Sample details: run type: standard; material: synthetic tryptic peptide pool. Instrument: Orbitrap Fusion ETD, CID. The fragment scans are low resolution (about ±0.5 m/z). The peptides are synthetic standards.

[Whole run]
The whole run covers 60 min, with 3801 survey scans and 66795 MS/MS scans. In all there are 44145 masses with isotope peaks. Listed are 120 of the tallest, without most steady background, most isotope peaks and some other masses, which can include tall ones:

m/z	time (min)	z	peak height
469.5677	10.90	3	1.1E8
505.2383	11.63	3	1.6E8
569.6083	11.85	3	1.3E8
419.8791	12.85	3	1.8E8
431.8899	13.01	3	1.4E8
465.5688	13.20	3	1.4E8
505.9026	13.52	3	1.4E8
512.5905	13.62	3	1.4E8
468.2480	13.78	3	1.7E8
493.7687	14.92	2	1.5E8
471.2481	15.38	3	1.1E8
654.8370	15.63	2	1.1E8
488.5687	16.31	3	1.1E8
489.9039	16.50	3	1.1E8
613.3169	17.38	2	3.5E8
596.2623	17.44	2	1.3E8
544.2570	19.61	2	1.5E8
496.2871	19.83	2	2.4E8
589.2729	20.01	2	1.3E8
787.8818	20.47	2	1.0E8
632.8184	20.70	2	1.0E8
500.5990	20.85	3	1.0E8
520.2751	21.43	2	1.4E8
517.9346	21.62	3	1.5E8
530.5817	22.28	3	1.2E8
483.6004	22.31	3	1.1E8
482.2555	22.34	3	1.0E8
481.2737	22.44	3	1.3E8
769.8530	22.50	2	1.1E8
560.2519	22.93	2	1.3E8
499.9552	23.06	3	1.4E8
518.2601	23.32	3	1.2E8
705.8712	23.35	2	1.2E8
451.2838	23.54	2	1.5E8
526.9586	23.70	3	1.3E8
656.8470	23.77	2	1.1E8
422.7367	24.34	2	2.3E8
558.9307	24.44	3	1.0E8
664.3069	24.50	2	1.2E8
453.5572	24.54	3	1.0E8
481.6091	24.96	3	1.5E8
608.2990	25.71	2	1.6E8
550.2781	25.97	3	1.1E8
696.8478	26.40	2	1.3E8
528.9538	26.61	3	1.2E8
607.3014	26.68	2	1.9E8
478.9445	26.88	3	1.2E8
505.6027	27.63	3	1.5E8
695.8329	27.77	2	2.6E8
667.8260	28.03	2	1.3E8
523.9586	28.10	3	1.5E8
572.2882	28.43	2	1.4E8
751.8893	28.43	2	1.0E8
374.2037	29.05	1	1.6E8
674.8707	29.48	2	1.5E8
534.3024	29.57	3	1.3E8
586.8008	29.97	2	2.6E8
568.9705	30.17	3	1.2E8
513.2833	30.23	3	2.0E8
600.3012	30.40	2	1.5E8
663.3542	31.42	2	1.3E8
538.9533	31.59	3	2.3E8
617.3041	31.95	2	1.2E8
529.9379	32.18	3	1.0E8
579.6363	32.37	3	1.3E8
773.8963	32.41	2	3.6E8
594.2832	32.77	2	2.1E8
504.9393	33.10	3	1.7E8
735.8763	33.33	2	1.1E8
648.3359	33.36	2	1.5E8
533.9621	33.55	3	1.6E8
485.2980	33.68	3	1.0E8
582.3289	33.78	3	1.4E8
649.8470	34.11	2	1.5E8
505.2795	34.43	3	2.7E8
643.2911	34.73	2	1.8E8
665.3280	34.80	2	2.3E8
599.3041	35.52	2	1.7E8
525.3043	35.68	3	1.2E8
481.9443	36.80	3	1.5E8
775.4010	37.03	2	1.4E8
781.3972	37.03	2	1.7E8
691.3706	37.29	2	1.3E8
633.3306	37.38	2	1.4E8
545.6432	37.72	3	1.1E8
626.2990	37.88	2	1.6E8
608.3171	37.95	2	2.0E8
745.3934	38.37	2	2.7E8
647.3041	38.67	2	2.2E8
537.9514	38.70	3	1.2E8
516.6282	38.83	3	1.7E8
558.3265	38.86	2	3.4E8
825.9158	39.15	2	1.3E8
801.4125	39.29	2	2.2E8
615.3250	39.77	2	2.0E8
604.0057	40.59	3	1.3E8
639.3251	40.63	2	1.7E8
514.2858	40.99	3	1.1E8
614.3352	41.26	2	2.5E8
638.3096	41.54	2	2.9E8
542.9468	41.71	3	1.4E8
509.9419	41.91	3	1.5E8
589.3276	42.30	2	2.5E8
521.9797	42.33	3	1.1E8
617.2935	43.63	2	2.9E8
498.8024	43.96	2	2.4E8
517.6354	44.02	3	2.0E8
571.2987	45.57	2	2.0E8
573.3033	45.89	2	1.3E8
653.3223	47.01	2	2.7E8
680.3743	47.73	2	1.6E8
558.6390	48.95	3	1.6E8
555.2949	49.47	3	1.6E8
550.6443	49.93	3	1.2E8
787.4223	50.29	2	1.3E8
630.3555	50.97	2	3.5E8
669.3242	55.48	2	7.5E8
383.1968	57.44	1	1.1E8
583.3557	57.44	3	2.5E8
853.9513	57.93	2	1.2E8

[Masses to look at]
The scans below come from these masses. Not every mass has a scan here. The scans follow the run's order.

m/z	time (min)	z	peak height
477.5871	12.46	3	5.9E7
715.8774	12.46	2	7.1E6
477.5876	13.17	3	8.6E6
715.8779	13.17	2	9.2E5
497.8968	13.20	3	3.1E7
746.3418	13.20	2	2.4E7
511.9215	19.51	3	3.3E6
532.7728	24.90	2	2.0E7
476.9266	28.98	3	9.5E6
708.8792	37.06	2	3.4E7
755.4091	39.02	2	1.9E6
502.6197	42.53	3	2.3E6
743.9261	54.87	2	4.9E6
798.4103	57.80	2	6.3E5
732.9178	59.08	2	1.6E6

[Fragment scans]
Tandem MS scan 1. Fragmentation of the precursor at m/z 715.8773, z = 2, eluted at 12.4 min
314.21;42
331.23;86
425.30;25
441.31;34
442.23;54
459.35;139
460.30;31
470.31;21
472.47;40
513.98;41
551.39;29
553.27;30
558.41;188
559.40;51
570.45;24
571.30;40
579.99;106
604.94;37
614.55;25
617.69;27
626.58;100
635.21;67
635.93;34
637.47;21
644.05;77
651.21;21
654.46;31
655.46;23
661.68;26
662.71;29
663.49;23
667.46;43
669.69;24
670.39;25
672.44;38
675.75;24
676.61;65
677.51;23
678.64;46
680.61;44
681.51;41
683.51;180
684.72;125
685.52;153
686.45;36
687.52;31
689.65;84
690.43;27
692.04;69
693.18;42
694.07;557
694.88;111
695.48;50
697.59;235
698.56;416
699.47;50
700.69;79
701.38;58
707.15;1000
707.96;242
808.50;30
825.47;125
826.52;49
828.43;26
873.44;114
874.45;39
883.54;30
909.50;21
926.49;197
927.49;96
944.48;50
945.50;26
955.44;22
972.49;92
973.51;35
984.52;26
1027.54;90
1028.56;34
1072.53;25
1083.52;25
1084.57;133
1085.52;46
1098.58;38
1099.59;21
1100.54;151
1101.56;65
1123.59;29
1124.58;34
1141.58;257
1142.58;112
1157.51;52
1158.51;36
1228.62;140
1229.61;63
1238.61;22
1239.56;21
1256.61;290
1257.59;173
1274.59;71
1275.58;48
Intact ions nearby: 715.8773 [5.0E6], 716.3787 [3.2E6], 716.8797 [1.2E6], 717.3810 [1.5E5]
Rank 1: GSQGGTTQRVQGVR
ID confidence: very strong, 99%
Other possibilities: n/a
Assigned peaks: prec-H2O++ 707.15, b13 1256.61, y11-NH3 1141.58, y8-NH3 926.49, y5 558.41, b13 isotope 1257.59, b11 1100.54, a13 1228.62, y4 459.35, y10-NH3 1084.57, y7-NH3 825.47, b9 873.44, y11-NH3 isotope 1142.58, y11++ 579.99, y8-NH3 isotope 927.49, b10 972.49, y9-NH3 1027.54, y3 331.23, y4-NH3 442.23, b12 1157.51, y5 isotope 559.40, a10 944.48, y7-NH3 isotope 826.52, y10-NH3 isotope 1085.52, y3-NH3 314.21, b7-H2O 571.30, b9 isotope 874.45, b12 isotope 1158.51, b10 isotope 973.51, y4-H2O 441.31, y9-NH3 isotope 1028.56, a11 1072.53, b10-NH3 955.44, b13-H2O 1238.61, b6-H2O 470.31

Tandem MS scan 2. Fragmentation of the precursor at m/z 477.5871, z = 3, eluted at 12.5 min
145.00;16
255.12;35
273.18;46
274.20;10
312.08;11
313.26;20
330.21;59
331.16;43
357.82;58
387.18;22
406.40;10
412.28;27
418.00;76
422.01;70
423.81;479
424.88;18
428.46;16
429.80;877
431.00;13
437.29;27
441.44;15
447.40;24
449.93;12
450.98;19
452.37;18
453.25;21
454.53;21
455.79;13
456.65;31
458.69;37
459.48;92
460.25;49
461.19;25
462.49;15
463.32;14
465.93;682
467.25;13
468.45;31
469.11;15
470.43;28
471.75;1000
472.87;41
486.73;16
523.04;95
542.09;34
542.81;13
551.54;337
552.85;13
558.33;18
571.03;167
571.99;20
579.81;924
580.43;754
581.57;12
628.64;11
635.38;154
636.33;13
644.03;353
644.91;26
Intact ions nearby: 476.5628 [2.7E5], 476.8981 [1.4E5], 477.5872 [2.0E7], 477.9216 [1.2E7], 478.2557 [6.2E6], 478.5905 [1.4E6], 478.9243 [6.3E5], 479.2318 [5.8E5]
Rank 1: GSQGGTTQRVQGVR
ID confidence: very strong, 99%
Other possibilities: n/a
Assigned peaks: prec-H2O+++ 471.75, y12+++ 429.80, y12++ 644.03, y10++ 551.54, y9++ 523.04, y4 459.48, y7++ 422.01, b4 330.21, y6++ 357.82, b3 273.18, b3-H2O 255.12, b9++ 437.29, b5 387.18

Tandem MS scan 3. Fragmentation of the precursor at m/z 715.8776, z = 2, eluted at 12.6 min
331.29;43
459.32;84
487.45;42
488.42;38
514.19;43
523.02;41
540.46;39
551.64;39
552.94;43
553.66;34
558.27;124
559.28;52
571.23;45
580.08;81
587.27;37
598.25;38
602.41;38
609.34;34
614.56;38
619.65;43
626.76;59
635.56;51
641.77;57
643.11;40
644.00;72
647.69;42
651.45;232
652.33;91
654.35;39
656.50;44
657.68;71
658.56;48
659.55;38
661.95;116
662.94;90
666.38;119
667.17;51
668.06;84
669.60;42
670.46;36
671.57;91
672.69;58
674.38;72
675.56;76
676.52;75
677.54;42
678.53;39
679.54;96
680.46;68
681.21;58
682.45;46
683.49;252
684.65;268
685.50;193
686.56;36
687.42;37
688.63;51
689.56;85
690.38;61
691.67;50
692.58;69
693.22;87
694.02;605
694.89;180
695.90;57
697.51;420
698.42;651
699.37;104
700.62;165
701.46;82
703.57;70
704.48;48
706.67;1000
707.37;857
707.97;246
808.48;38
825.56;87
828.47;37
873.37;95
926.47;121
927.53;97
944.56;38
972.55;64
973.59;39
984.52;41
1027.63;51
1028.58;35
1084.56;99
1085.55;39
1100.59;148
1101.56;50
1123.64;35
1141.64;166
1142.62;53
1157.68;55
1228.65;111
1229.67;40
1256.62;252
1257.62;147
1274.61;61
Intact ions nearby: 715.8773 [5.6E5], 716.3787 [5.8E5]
The same precursor as scan 1 and at about the same time. Recurring here: that scan's b10, b11, b12, b13, y3, y4, y5 and y11++.
Rank 1: GSQGGTTQRVQGVR
ID confidence: very strong, 99%
Other possibilities: n/a
Assigned peaks: prec-H2O++ 706.67, b13 1256.62, y11-NH3 1141.64, b11 1100.59, b13 isotope 1257.62, y5 558.27, y8-NH3 926.47, a13 1228.65, y10-NH3 1084.56, b9 873.37, y7-NH3 825.56, y4 459.32, y11++ 580.08, b10 972.55, b12 1157.68, y11-NH3 isotope 1142.62, y5 isotope 559.28, y9-NH3 1027.63, b7-H2O 571.23, y3 331.29, y10-NH3 isotope 1085.55, b10 isotope 973.59, y9-NH3 isotope 1028.58

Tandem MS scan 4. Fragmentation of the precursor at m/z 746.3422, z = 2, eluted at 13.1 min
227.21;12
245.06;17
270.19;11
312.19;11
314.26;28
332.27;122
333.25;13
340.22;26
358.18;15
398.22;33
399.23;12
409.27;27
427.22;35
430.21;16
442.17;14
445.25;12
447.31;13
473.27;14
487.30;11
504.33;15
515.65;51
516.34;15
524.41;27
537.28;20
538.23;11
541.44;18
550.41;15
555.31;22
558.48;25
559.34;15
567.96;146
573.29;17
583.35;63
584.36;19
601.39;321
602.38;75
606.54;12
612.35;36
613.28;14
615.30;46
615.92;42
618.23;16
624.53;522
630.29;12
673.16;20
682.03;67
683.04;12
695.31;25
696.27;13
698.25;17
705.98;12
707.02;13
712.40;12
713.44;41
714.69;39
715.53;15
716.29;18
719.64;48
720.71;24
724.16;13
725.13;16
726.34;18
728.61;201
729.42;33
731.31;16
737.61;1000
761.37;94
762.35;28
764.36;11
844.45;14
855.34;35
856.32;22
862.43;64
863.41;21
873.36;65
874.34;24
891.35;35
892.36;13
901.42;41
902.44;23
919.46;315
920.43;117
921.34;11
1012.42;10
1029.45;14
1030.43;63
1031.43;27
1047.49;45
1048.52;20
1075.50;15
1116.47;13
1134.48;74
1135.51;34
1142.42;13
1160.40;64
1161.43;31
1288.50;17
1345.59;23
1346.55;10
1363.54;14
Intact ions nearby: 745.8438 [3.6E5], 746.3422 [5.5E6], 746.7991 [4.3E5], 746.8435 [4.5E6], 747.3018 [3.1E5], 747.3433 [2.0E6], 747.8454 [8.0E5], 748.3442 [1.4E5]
Rank 1: EDLSQGTC(cam)PGDKGK
ID confidence: very strong, 99%
Other possibilities: n/a
Assigned peaks: prec-H2O++ 737.61, y12++ 624.53, y6 601.39, y9 919.46, y11++ 567.96, y3 332.27, y9 isotope 920.43, y7 761.37, y11 1134.48, y13++ 682.03, b8-H2O 873.36, y8 862.43, b11 1160.40, y6-H2O 583.35, y10-NH3 1030.43, y10 1047.49, y9-H2O 901.42, b7-H2O 713.44, b6-H2O 612.35, b4-H2O 427.22, b8 891.35, y11 isotope 1135.51, b11 isotope 1161.43, y7 isotope 762.35, y3-H2O 314.26, y10++ 524.41, y10-NH3 isotope 1031.43, b3-H2O 340.22, b5-H2O 555.31, y10 isotope 1048.52, b8 isotope 892.36

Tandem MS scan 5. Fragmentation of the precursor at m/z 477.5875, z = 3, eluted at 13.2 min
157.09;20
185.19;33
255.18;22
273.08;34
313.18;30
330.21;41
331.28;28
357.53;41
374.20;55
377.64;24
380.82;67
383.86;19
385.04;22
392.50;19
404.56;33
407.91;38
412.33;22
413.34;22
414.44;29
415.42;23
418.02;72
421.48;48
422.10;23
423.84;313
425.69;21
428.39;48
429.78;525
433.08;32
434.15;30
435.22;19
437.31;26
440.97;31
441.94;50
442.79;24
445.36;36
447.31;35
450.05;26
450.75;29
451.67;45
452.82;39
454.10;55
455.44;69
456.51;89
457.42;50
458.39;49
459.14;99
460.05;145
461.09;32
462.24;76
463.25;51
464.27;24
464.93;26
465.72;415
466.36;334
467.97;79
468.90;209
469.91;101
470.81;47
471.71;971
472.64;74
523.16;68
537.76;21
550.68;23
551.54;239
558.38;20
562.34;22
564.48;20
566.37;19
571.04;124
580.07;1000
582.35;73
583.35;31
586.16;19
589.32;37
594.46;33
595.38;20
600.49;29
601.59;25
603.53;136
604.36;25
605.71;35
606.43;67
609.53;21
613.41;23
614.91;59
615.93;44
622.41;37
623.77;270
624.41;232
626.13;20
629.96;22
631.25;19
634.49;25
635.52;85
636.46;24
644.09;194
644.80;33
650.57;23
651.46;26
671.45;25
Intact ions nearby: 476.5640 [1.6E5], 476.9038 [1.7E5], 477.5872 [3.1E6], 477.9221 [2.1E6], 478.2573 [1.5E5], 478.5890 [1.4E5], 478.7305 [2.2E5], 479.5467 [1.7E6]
Same neutral mass as scan 3, in a different charge state. The peaks in common include that scan's y4, y5 and y11++.
Rank 1: GSQGGTTQRVQGVR
ID confidence: very strong, 99%
Other possibilities: n/a
Assigned peaks: y11++ 580.07, prec-H2O+++ 471.71, y12+++ 429.78, y10++ 551.54, y12++ 644.09, y4 459.14, b4 330.21, b7 589.32, b3 273.08, y5 558.38

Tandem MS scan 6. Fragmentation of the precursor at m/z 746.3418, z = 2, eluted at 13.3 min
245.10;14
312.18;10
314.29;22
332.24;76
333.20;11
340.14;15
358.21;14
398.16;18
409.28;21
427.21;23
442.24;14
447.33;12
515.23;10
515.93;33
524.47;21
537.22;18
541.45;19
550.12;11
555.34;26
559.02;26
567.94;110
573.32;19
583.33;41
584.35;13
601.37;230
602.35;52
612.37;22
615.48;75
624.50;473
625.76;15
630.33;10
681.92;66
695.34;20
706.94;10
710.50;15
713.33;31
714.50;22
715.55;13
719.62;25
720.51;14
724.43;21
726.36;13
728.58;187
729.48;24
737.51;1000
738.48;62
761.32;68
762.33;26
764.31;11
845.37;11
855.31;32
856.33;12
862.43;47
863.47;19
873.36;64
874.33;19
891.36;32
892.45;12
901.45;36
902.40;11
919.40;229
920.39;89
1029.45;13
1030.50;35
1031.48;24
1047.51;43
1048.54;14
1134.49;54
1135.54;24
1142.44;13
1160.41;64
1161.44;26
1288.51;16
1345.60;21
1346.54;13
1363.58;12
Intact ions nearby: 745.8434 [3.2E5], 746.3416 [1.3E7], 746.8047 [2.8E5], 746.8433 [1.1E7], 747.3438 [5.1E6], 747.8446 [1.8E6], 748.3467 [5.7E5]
The same precursor as scan 4 and at about the same time. Shared peaks include that scan's y8, y9, y10, y10++, y11, y11++, y12++ and y13++.
Rank 1: EDLSQGTC(cam)PGDKGK
ID confidence: very strong, 99%
Other possibilities: n/a
Assigned peaks: prec-H2O++ 737.51, y12++ 624.50, y6 601.37, y9 919.40, y11++ 567.94, y9 isotope 920.39, y3 332.24, y7 761.32, y13++ 681.92, b8-H2O 873.36, b11 1160.41, y11 1134.49, y8 862.43, y10 1047.51, y6-H2O 583.33, y9-H2O 901.45, y10-NH3 1030.50, b8 891.36, b7-H2O 713.33, y7 isotope 762.33, b5-H2O 555.34, b11 isotope 1161.44, y10-NH3 isotope 1031.48, y11 isotope 1135.54, b4-H2O 427.21, y3-H2O 314.29, b6-H2O 612.37, y10++ 524.47, y8 isotope 863.47, y10 isotope 1048.54, b8 isotope 892.45

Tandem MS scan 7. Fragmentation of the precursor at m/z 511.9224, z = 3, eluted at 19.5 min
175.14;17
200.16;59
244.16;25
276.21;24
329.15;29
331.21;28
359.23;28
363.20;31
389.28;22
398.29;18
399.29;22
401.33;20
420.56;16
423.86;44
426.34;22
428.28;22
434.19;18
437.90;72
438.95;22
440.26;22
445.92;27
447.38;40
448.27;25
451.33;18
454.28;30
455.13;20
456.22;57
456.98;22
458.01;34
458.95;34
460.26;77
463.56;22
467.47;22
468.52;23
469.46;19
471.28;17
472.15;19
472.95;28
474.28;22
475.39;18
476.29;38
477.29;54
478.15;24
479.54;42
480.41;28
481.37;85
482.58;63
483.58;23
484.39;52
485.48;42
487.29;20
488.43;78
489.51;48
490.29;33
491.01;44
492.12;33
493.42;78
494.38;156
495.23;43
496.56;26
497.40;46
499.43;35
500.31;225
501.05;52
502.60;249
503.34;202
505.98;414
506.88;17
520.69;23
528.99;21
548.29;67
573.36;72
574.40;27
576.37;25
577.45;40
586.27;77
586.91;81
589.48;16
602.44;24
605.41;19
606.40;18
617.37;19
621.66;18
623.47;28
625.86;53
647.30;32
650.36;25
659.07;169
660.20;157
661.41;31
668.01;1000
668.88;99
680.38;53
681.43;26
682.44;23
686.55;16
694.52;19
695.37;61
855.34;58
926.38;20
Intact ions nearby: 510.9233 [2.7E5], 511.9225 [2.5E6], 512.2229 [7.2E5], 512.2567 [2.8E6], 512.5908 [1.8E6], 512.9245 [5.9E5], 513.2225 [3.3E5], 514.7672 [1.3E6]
Rank 1: AKYMENHSIEGVR
ID confidence: very strong, 99%
Other possibilities: n/a
Assigned peaks: y11++ 668.01, prec-H2O+++ 505.98, y11-H2O++ 659.07, b4 494.38, b8++ 481.37, y4 460.26, y10++ 586.27, y5 573.36, b2 200.16, y8++ 456.22, b4 isotope 495.23, b4-H2O 476.29, b3 363.20, y3 331.21, y5 isotope 574.40

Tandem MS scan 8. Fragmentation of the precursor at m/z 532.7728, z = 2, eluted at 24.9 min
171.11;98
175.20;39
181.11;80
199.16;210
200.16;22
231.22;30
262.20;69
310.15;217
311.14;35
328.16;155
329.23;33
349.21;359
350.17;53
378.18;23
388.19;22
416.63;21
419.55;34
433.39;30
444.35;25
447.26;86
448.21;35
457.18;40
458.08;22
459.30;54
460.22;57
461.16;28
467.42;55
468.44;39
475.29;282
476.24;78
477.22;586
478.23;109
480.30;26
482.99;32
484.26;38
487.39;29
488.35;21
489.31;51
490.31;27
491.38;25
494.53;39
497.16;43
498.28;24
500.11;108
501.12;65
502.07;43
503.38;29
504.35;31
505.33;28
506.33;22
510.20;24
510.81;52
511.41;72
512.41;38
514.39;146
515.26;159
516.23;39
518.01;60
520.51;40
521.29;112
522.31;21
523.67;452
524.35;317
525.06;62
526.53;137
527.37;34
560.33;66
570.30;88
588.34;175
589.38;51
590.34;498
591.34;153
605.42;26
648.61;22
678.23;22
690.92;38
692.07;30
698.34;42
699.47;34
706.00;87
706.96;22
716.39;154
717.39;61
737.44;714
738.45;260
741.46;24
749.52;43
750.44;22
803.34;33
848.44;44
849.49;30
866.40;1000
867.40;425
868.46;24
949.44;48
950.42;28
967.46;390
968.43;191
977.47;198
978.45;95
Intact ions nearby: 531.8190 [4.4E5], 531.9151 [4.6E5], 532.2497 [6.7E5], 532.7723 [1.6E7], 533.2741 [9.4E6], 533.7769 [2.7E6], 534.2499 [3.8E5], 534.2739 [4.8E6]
Rank 1: PTEFLQSSR
ID confidence: very strong, 99%
Other possibilities: n/a
Assigned peaks: y7 866.40, y6 737.44, y4 477.22, y5 590.34, prec-H2O++ 523.67, y7 isotope 867.40, y8 967.46, y3 349.21, b4 475.29, y6 isotope 738.45, b3-H2O 310.15, b2 199.16, y8 isotope 968.43, b5 588.34, b3 328.16, b6 716.39, y5 isotope 591.34, y4 isotope 478.23, a2 171.11, b5-H2O 570.30, a4 447.26, b2-H2O 181.11, b4 isotope 476.24, y2 262.20, b6 isotope 717.39, y4-NH3 460.22, y4-H2O 459.30, y3 isotope 350.17, b5 isotope 589.38, y8-H2O 949.44, y7-H2O 848.44, b6-H2O 698.34, b4-H2O 457.18, y1 175.20, b7 803.34

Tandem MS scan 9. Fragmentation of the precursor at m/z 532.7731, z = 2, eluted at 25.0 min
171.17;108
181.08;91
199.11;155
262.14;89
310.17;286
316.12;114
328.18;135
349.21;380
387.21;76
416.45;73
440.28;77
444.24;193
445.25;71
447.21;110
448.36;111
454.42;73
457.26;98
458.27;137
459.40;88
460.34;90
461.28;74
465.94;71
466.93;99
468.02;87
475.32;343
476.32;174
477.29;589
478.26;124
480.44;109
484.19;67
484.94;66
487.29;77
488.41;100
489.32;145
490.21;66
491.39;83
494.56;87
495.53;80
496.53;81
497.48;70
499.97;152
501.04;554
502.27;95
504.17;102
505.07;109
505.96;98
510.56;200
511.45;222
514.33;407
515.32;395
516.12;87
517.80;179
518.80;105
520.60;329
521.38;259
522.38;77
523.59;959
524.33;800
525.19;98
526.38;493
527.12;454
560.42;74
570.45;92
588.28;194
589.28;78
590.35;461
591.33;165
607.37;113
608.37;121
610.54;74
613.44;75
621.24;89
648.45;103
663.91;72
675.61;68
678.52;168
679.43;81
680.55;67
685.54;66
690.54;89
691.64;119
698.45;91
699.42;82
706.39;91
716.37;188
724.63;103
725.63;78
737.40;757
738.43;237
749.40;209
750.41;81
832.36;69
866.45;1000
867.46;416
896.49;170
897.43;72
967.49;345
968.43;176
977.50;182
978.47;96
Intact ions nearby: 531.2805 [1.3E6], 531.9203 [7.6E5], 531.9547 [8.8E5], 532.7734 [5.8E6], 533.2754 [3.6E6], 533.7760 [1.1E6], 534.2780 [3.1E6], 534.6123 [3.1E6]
Same precursor as scan 8 and at about the same time. The peaks in common include scan 8's b6, y2, y3, y4, y5, y6, y7 and y8.
Rank 1: PTEFLQSSR
ID confidence: very strong, 99%
Other possibilities: n/a
Assigned peaks: y7 866.45, prec-H2O++ 523.59, y6 737.40, y4 477.29, y5 590.35, y7 isotope 867.46, y3 349.21, y8 967.49, b4 475.32, b3-H2O 310.17, y6 isotope 738.43, b5 588.28, b6 716.37, y8 isotope 968.43, y5 isotope 591.33, b2 199.11, b3 328.18, y4 isotope 478.26, a2 171.17, b4-H2O 457.26, b6-H2O 698.45, b2-H2O 181.08, y2 262.14, b5 isotope 589.28, y8++ 484.19

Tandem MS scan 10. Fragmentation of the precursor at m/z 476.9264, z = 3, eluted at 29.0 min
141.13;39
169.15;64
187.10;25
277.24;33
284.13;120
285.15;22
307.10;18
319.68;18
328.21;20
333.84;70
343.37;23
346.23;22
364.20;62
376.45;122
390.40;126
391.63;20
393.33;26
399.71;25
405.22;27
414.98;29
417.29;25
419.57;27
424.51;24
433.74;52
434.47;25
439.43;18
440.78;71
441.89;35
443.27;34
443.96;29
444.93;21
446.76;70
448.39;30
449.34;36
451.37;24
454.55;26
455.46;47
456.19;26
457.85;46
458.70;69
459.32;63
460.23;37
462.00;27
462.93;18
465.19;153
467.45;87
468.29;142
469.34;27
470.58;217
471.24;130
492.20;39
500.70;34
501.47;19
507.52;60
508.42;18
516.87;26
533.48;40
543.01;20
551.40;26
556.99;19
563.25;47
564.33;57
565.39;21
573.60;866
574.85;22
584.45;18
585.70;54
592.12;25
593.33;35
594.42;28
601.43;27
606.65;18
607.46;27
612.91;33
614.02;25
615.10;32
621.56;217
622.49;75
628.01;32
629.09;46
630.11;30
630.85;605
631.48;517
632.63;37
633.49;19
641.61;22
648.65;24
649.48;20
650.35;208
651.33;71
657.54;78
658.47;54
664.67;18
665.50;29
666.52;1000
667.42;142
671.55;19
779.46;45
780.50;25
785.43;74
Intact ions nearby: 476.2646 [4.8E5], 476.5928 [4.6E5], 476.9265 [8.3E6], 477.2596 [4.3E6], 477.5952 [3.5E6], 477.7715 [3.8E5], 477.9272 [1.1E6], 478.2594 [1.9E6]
Rank 1: PADLRLISAQGC(cam)K
ID confidence: very strong, 99%
Other possibilities: n/a
Assigned peaks: y12++ or b6 666.52, y10++ 573.60, y11++ 630.85, y6 650.35, prec-H2O+++ 471.24, b7++ 390.40, b3 284.13, y6 isotope 651.33, b2 169.15, y3 364.20, y5 563.25, b7 779.46, y4 492.20, b7 isotope 780.50

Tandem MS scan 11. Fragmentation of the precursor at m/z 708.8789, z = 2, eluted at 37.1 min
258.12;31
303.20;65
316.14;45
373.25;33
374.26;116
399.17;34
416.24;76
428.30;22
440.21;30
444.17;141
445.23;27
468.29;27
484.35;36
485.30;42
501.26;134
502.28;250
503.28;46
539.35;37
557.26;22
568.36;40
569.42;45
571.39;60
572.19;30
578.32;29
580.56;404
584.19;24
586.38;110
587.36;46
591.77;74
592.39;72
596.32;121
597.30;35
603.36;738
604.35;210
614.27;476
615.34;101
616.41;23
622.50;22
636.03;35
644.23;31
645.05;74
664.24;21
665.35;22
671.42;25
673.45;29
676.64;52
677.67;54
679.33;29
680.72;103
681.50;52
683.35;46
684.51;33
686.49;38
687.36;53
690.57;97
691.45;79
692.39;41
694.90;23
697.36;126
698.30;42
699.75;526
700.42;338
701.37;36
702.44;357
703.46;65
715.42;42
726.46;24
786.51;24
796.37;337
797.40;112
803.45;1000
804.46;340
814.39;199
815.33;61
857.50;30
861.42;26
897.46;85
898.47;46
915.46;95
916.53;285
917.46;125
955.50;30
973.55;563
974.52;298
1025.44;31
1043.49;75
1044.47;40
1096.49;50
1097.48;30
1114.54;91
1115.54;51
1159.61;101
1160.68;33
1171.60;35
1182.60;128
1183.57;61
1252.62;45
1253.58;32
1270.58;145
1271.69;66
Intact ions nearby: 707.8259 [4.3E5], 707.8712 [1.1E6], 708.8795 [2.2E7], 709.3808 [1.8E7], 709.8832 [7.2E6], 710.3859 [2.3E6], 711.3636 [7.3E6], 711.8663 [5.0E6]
Rank 1: AGEWGLTVTQAGVK
ID confidence: very strong, 99%
Other possibilities: n/a
Assigned peaks: y8 803.45, y6 603.36, y10 973.55, prec-H2O++ 699.75, b6 614.27, y11++ 580.56, y7 702.44, y8 isotope 804.46, b8-H2O 796.37, y10 isotope 974.52, y9 916.53, y5 502.28, y6 isotope 604.35, b8 814.39, b13 1270.58, b4 444.17, b5 501.26, b7-H2O 697.36, y9 isotope 917.46, b6-H2O 596.32, y4 374.26, b8-H2O isotope 797.40, a6 or y6-NH3 586.38, b6 isotope 615.34, y11 1159.61, b9 915.46, b11 1114.54, b9-H2O 897.46, a4 416.24, b10 1043.49, y7 isotope 703.46, y3 303.20, b8 isotope 815.33, a7 687.36, b11 isotope 1115.54, b11-H2O 1096.49, y5 isotope 503.28, b13-H2O 1252.62, b7 715.42, y5-NH3 485.30, b7-H2O isotope 698.30, b10 isotope 1044.47, b12 1171.60, y11 isotope 1160.68, b3 258.12, b10-H2O 1025.44, y10-H2O 955.50, b4 isotope 445.23

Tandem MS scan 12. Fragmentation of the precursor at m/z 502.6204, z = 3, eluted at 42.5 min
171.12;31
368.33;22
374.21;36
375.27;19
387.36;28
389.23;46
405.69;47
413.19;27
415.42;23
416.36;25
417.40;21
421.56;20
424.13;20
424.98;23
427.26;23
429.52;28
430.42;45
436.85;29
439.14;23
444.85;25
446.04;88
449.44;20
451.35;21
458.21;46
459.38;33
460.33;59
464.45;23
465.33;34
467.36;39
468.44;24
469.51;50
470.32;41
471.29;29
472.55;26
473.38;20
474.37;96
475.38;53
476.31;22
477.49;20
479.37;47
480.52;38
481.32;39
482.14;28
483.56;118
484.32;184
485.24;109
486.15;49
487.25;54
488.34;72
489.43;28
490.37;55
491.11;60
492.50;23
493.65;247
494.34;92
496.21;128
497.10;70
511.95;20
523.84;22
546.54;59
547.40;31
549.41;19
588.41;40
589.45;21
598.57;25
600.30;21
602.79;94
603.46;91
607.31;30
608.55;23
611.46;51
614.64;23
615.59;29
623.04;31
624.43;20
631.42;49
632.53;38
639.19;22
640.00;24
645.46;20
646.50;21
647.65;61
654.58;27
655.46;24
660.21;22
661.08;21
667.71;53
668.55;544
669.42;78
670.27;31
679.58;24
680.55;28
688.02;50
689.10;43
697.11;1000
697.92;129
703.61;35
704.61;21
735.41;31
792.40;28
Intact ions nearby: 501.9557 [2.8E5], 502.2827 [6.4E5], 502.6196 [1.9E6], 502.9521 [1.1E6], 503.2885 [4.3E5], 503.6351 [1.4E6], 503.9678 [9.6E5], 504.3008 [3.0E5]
Rank 1: IGMLKVEFQALEK
ID confidence: very strong, 99%
Other possibilities: n/a
Assigned peaks: y12++ 697.11, y11++ 668.55, y10++ 602.79, y11+++ 446.04, y3 389.23, y5 588.41, y6 735.41, b2 171.12

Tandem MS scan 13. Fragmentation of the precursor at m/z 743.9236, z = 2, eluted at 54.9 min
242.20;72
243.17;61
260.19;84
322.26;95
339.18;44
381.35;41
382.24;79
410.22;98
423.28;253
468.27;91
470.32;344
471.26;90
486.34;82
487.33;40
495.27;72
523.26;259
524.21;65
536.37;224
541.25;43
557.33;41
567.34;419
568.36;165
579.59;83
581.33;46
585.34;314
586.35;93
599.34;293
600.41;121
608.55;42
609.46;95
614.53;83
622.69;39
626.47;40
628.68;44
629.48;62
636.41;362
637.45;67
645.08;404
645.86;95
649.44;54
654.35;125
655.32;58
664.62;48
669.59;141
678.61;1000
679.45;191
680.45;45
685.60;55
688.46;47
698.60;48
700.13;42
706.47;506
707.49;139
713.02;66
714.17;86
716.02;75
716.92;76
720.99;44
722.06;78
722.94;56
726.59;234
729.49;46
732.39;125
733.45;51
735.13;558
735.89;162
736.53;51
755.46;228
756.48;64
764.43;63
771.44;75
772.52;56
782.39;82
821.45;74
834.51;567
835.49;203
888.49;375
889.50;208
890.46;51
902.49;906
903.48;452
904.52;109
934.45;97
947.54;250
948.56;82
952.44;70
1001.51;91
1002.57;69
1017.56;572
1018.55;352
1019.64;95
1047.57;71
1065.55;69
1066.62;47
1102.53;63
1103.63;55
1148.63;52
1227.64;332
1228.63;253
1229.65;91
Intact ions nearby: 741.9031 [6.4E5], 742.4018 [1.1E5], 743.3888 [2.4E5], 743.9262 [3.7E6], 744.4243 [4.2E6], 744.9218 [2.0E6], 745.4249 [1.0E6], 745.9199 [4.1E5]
Rank 1: VVWTVFREPIQL
ID confidence: very strong, 99%
Other possibilities: n/a
Assigned peaks: b11++ 678.61, y7 902.49, b8 1017.56, prec-H2O++ 735.13, y7 isotope 903.48, b5-H2O 567.34, y10++ 645.08, b7 888.49, b8 isotope 1018.55, y4 470.32, b10 1227.64, b5 585.34, y5 599.34, b10 isotope 1228.63, y6 755.46, b7 isotope 889.50, b5-H2O isotope 568.36, b6 732.39, y5 isotope 600.41, b5 isotope 586.35, b4-H2O 468.27, y8 1001.51, y4 isotope 471.26, y2 260.19, b10++ 614.53, b4 486.34, y2-H2O 242.20, y8 isotope 1002.57, y6 isotope 756.48, y9 1102.53, y9 isotope 1103.63, b6 isotope 733.45, y5-H2O 581.33, a5 557.33

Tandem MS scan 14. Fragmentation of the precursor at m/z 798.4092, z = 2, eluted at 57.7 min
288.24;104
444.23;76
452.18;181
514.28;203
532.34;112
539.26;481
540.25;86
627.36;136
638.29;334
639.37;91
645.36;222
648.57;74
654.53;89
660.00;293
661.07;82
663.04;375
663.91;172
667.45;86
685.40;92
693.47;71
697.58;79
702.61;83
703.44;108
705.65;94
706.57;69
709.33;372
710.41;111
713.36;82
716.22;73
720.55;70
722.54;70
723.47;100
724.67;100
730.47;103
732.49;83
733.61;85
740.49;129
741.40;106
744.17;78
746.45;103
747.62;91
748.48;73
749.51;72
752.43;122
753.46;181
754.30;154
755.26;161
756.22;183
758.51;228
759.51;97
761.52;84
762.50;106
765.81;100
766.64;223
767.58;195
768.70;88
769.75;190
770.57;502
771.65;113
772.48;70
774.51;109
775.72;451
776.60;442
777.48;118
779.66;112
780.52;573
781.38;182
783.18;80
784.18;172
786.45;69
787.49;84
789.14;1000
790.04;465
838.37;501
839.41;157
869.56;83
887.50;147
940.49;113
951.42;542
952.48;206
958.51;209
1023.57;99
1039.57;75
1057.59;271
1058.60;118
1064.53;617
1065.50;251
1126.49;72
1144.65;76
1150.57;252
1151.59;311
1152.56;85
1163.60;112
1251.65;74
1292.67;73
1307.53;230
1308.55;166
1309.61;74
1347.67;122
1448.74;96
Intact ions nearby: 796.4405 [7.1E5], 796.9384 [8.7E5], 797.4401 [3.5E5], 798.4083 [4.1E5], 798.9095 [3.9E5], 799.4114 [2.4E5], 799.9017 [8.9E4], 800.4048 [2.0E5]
Rank 1: TPFSVIIEAVSNM(diox)R
ID confidence: strong, 85%
Other possibilities: n/a
Assigned peaks: prec-H2O++ 789.14, y9 1064.53, y8 951.42, y7 838.37, y4 539.26, y6 709.33, y5 638.29, b10 1057.59, y9 isotope 1065.50, b7 758.51, b6 645.36, b9 958.51, y8 isotope 952.48, b5-H2O 514.28, y3 452.18, y7 isotope 839.41, b8 887.50, b6-H2O 627.36, b7-H2O 740.49, b10 isotope 1058.60, b9-H2O 940.49, y10 1163.60, b5 532.34, y6 isotope 710.41, a7 730.47, b7 isotope 759.51, y5 isotope 639.37, y4 isotope 540.25, b8-H2O 869.56, b11 1144.65, b10-H2O 1039.57, b11-H2O 1126.49

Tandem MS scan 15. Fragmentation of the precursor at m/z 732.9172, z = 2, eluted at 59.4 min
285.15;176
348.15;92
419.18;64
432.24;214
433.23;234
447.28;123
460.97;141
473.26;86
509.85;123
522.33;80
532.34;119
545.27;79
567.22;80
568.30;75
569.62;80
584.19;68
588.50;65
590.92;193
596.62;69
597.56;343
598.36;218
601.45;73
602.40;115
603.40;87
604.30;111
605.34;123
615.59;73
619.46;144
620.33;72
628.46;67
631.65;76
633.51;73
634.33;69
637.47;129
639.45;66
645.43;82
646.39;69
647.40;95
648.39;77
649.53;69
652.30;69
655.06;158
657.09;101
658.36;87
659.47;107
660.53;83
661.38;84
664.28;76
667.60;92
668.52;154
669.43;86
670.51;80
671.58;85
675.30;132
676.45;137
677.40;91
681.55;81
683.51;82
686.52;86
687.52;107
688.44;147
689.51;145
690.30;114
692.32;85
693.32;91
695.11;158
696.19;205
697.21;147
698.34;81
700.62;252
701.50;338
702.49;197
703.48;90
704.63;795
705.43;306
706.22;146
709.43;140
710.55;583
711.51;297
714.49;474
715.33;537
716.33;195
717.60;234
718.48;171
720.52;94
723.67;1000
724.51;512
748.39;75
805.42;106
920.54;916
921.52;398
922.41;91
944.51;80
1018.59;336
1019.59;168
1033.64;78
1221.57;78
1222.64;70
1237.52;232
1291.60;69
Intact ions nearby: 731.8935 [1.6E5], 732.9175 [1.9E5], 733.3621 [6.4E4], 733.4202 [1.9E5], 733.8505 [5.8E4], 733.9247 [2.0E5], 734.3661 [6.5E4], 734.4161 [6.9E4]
Rank 1: unidentified

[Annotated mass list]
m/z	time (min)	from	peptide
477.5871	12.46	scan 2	GSQGGTTQRVQGVR
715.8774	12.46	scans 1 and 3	GSQGGTTQRVQGVR
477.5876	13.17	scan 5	GSQGGTTQRVQGVR
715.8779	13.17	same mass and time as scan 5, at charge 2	GSQGGTTQRVQGVR
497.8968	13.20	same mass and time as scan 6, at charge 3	EDLSQGTC(cam)PGDKGK
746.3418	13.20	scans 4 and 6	EDLSQGTC(cam)PGDKGK
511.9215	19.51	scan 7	AKYMENHSIEGVR
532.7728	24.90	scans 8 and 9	PTEFLQSSR
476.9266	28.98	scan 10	PADLRLISAQGC(cam)K
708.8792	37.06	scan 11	AGEWGLTVTQAGVK
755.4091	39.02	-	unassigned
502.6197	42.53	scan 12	IGMLKVEFQALEK
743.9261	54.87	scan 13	VVWTVFREPIQL
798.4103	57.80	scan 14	TPFSVIIEAVSNM(diox)R
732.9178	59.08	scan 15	unassigned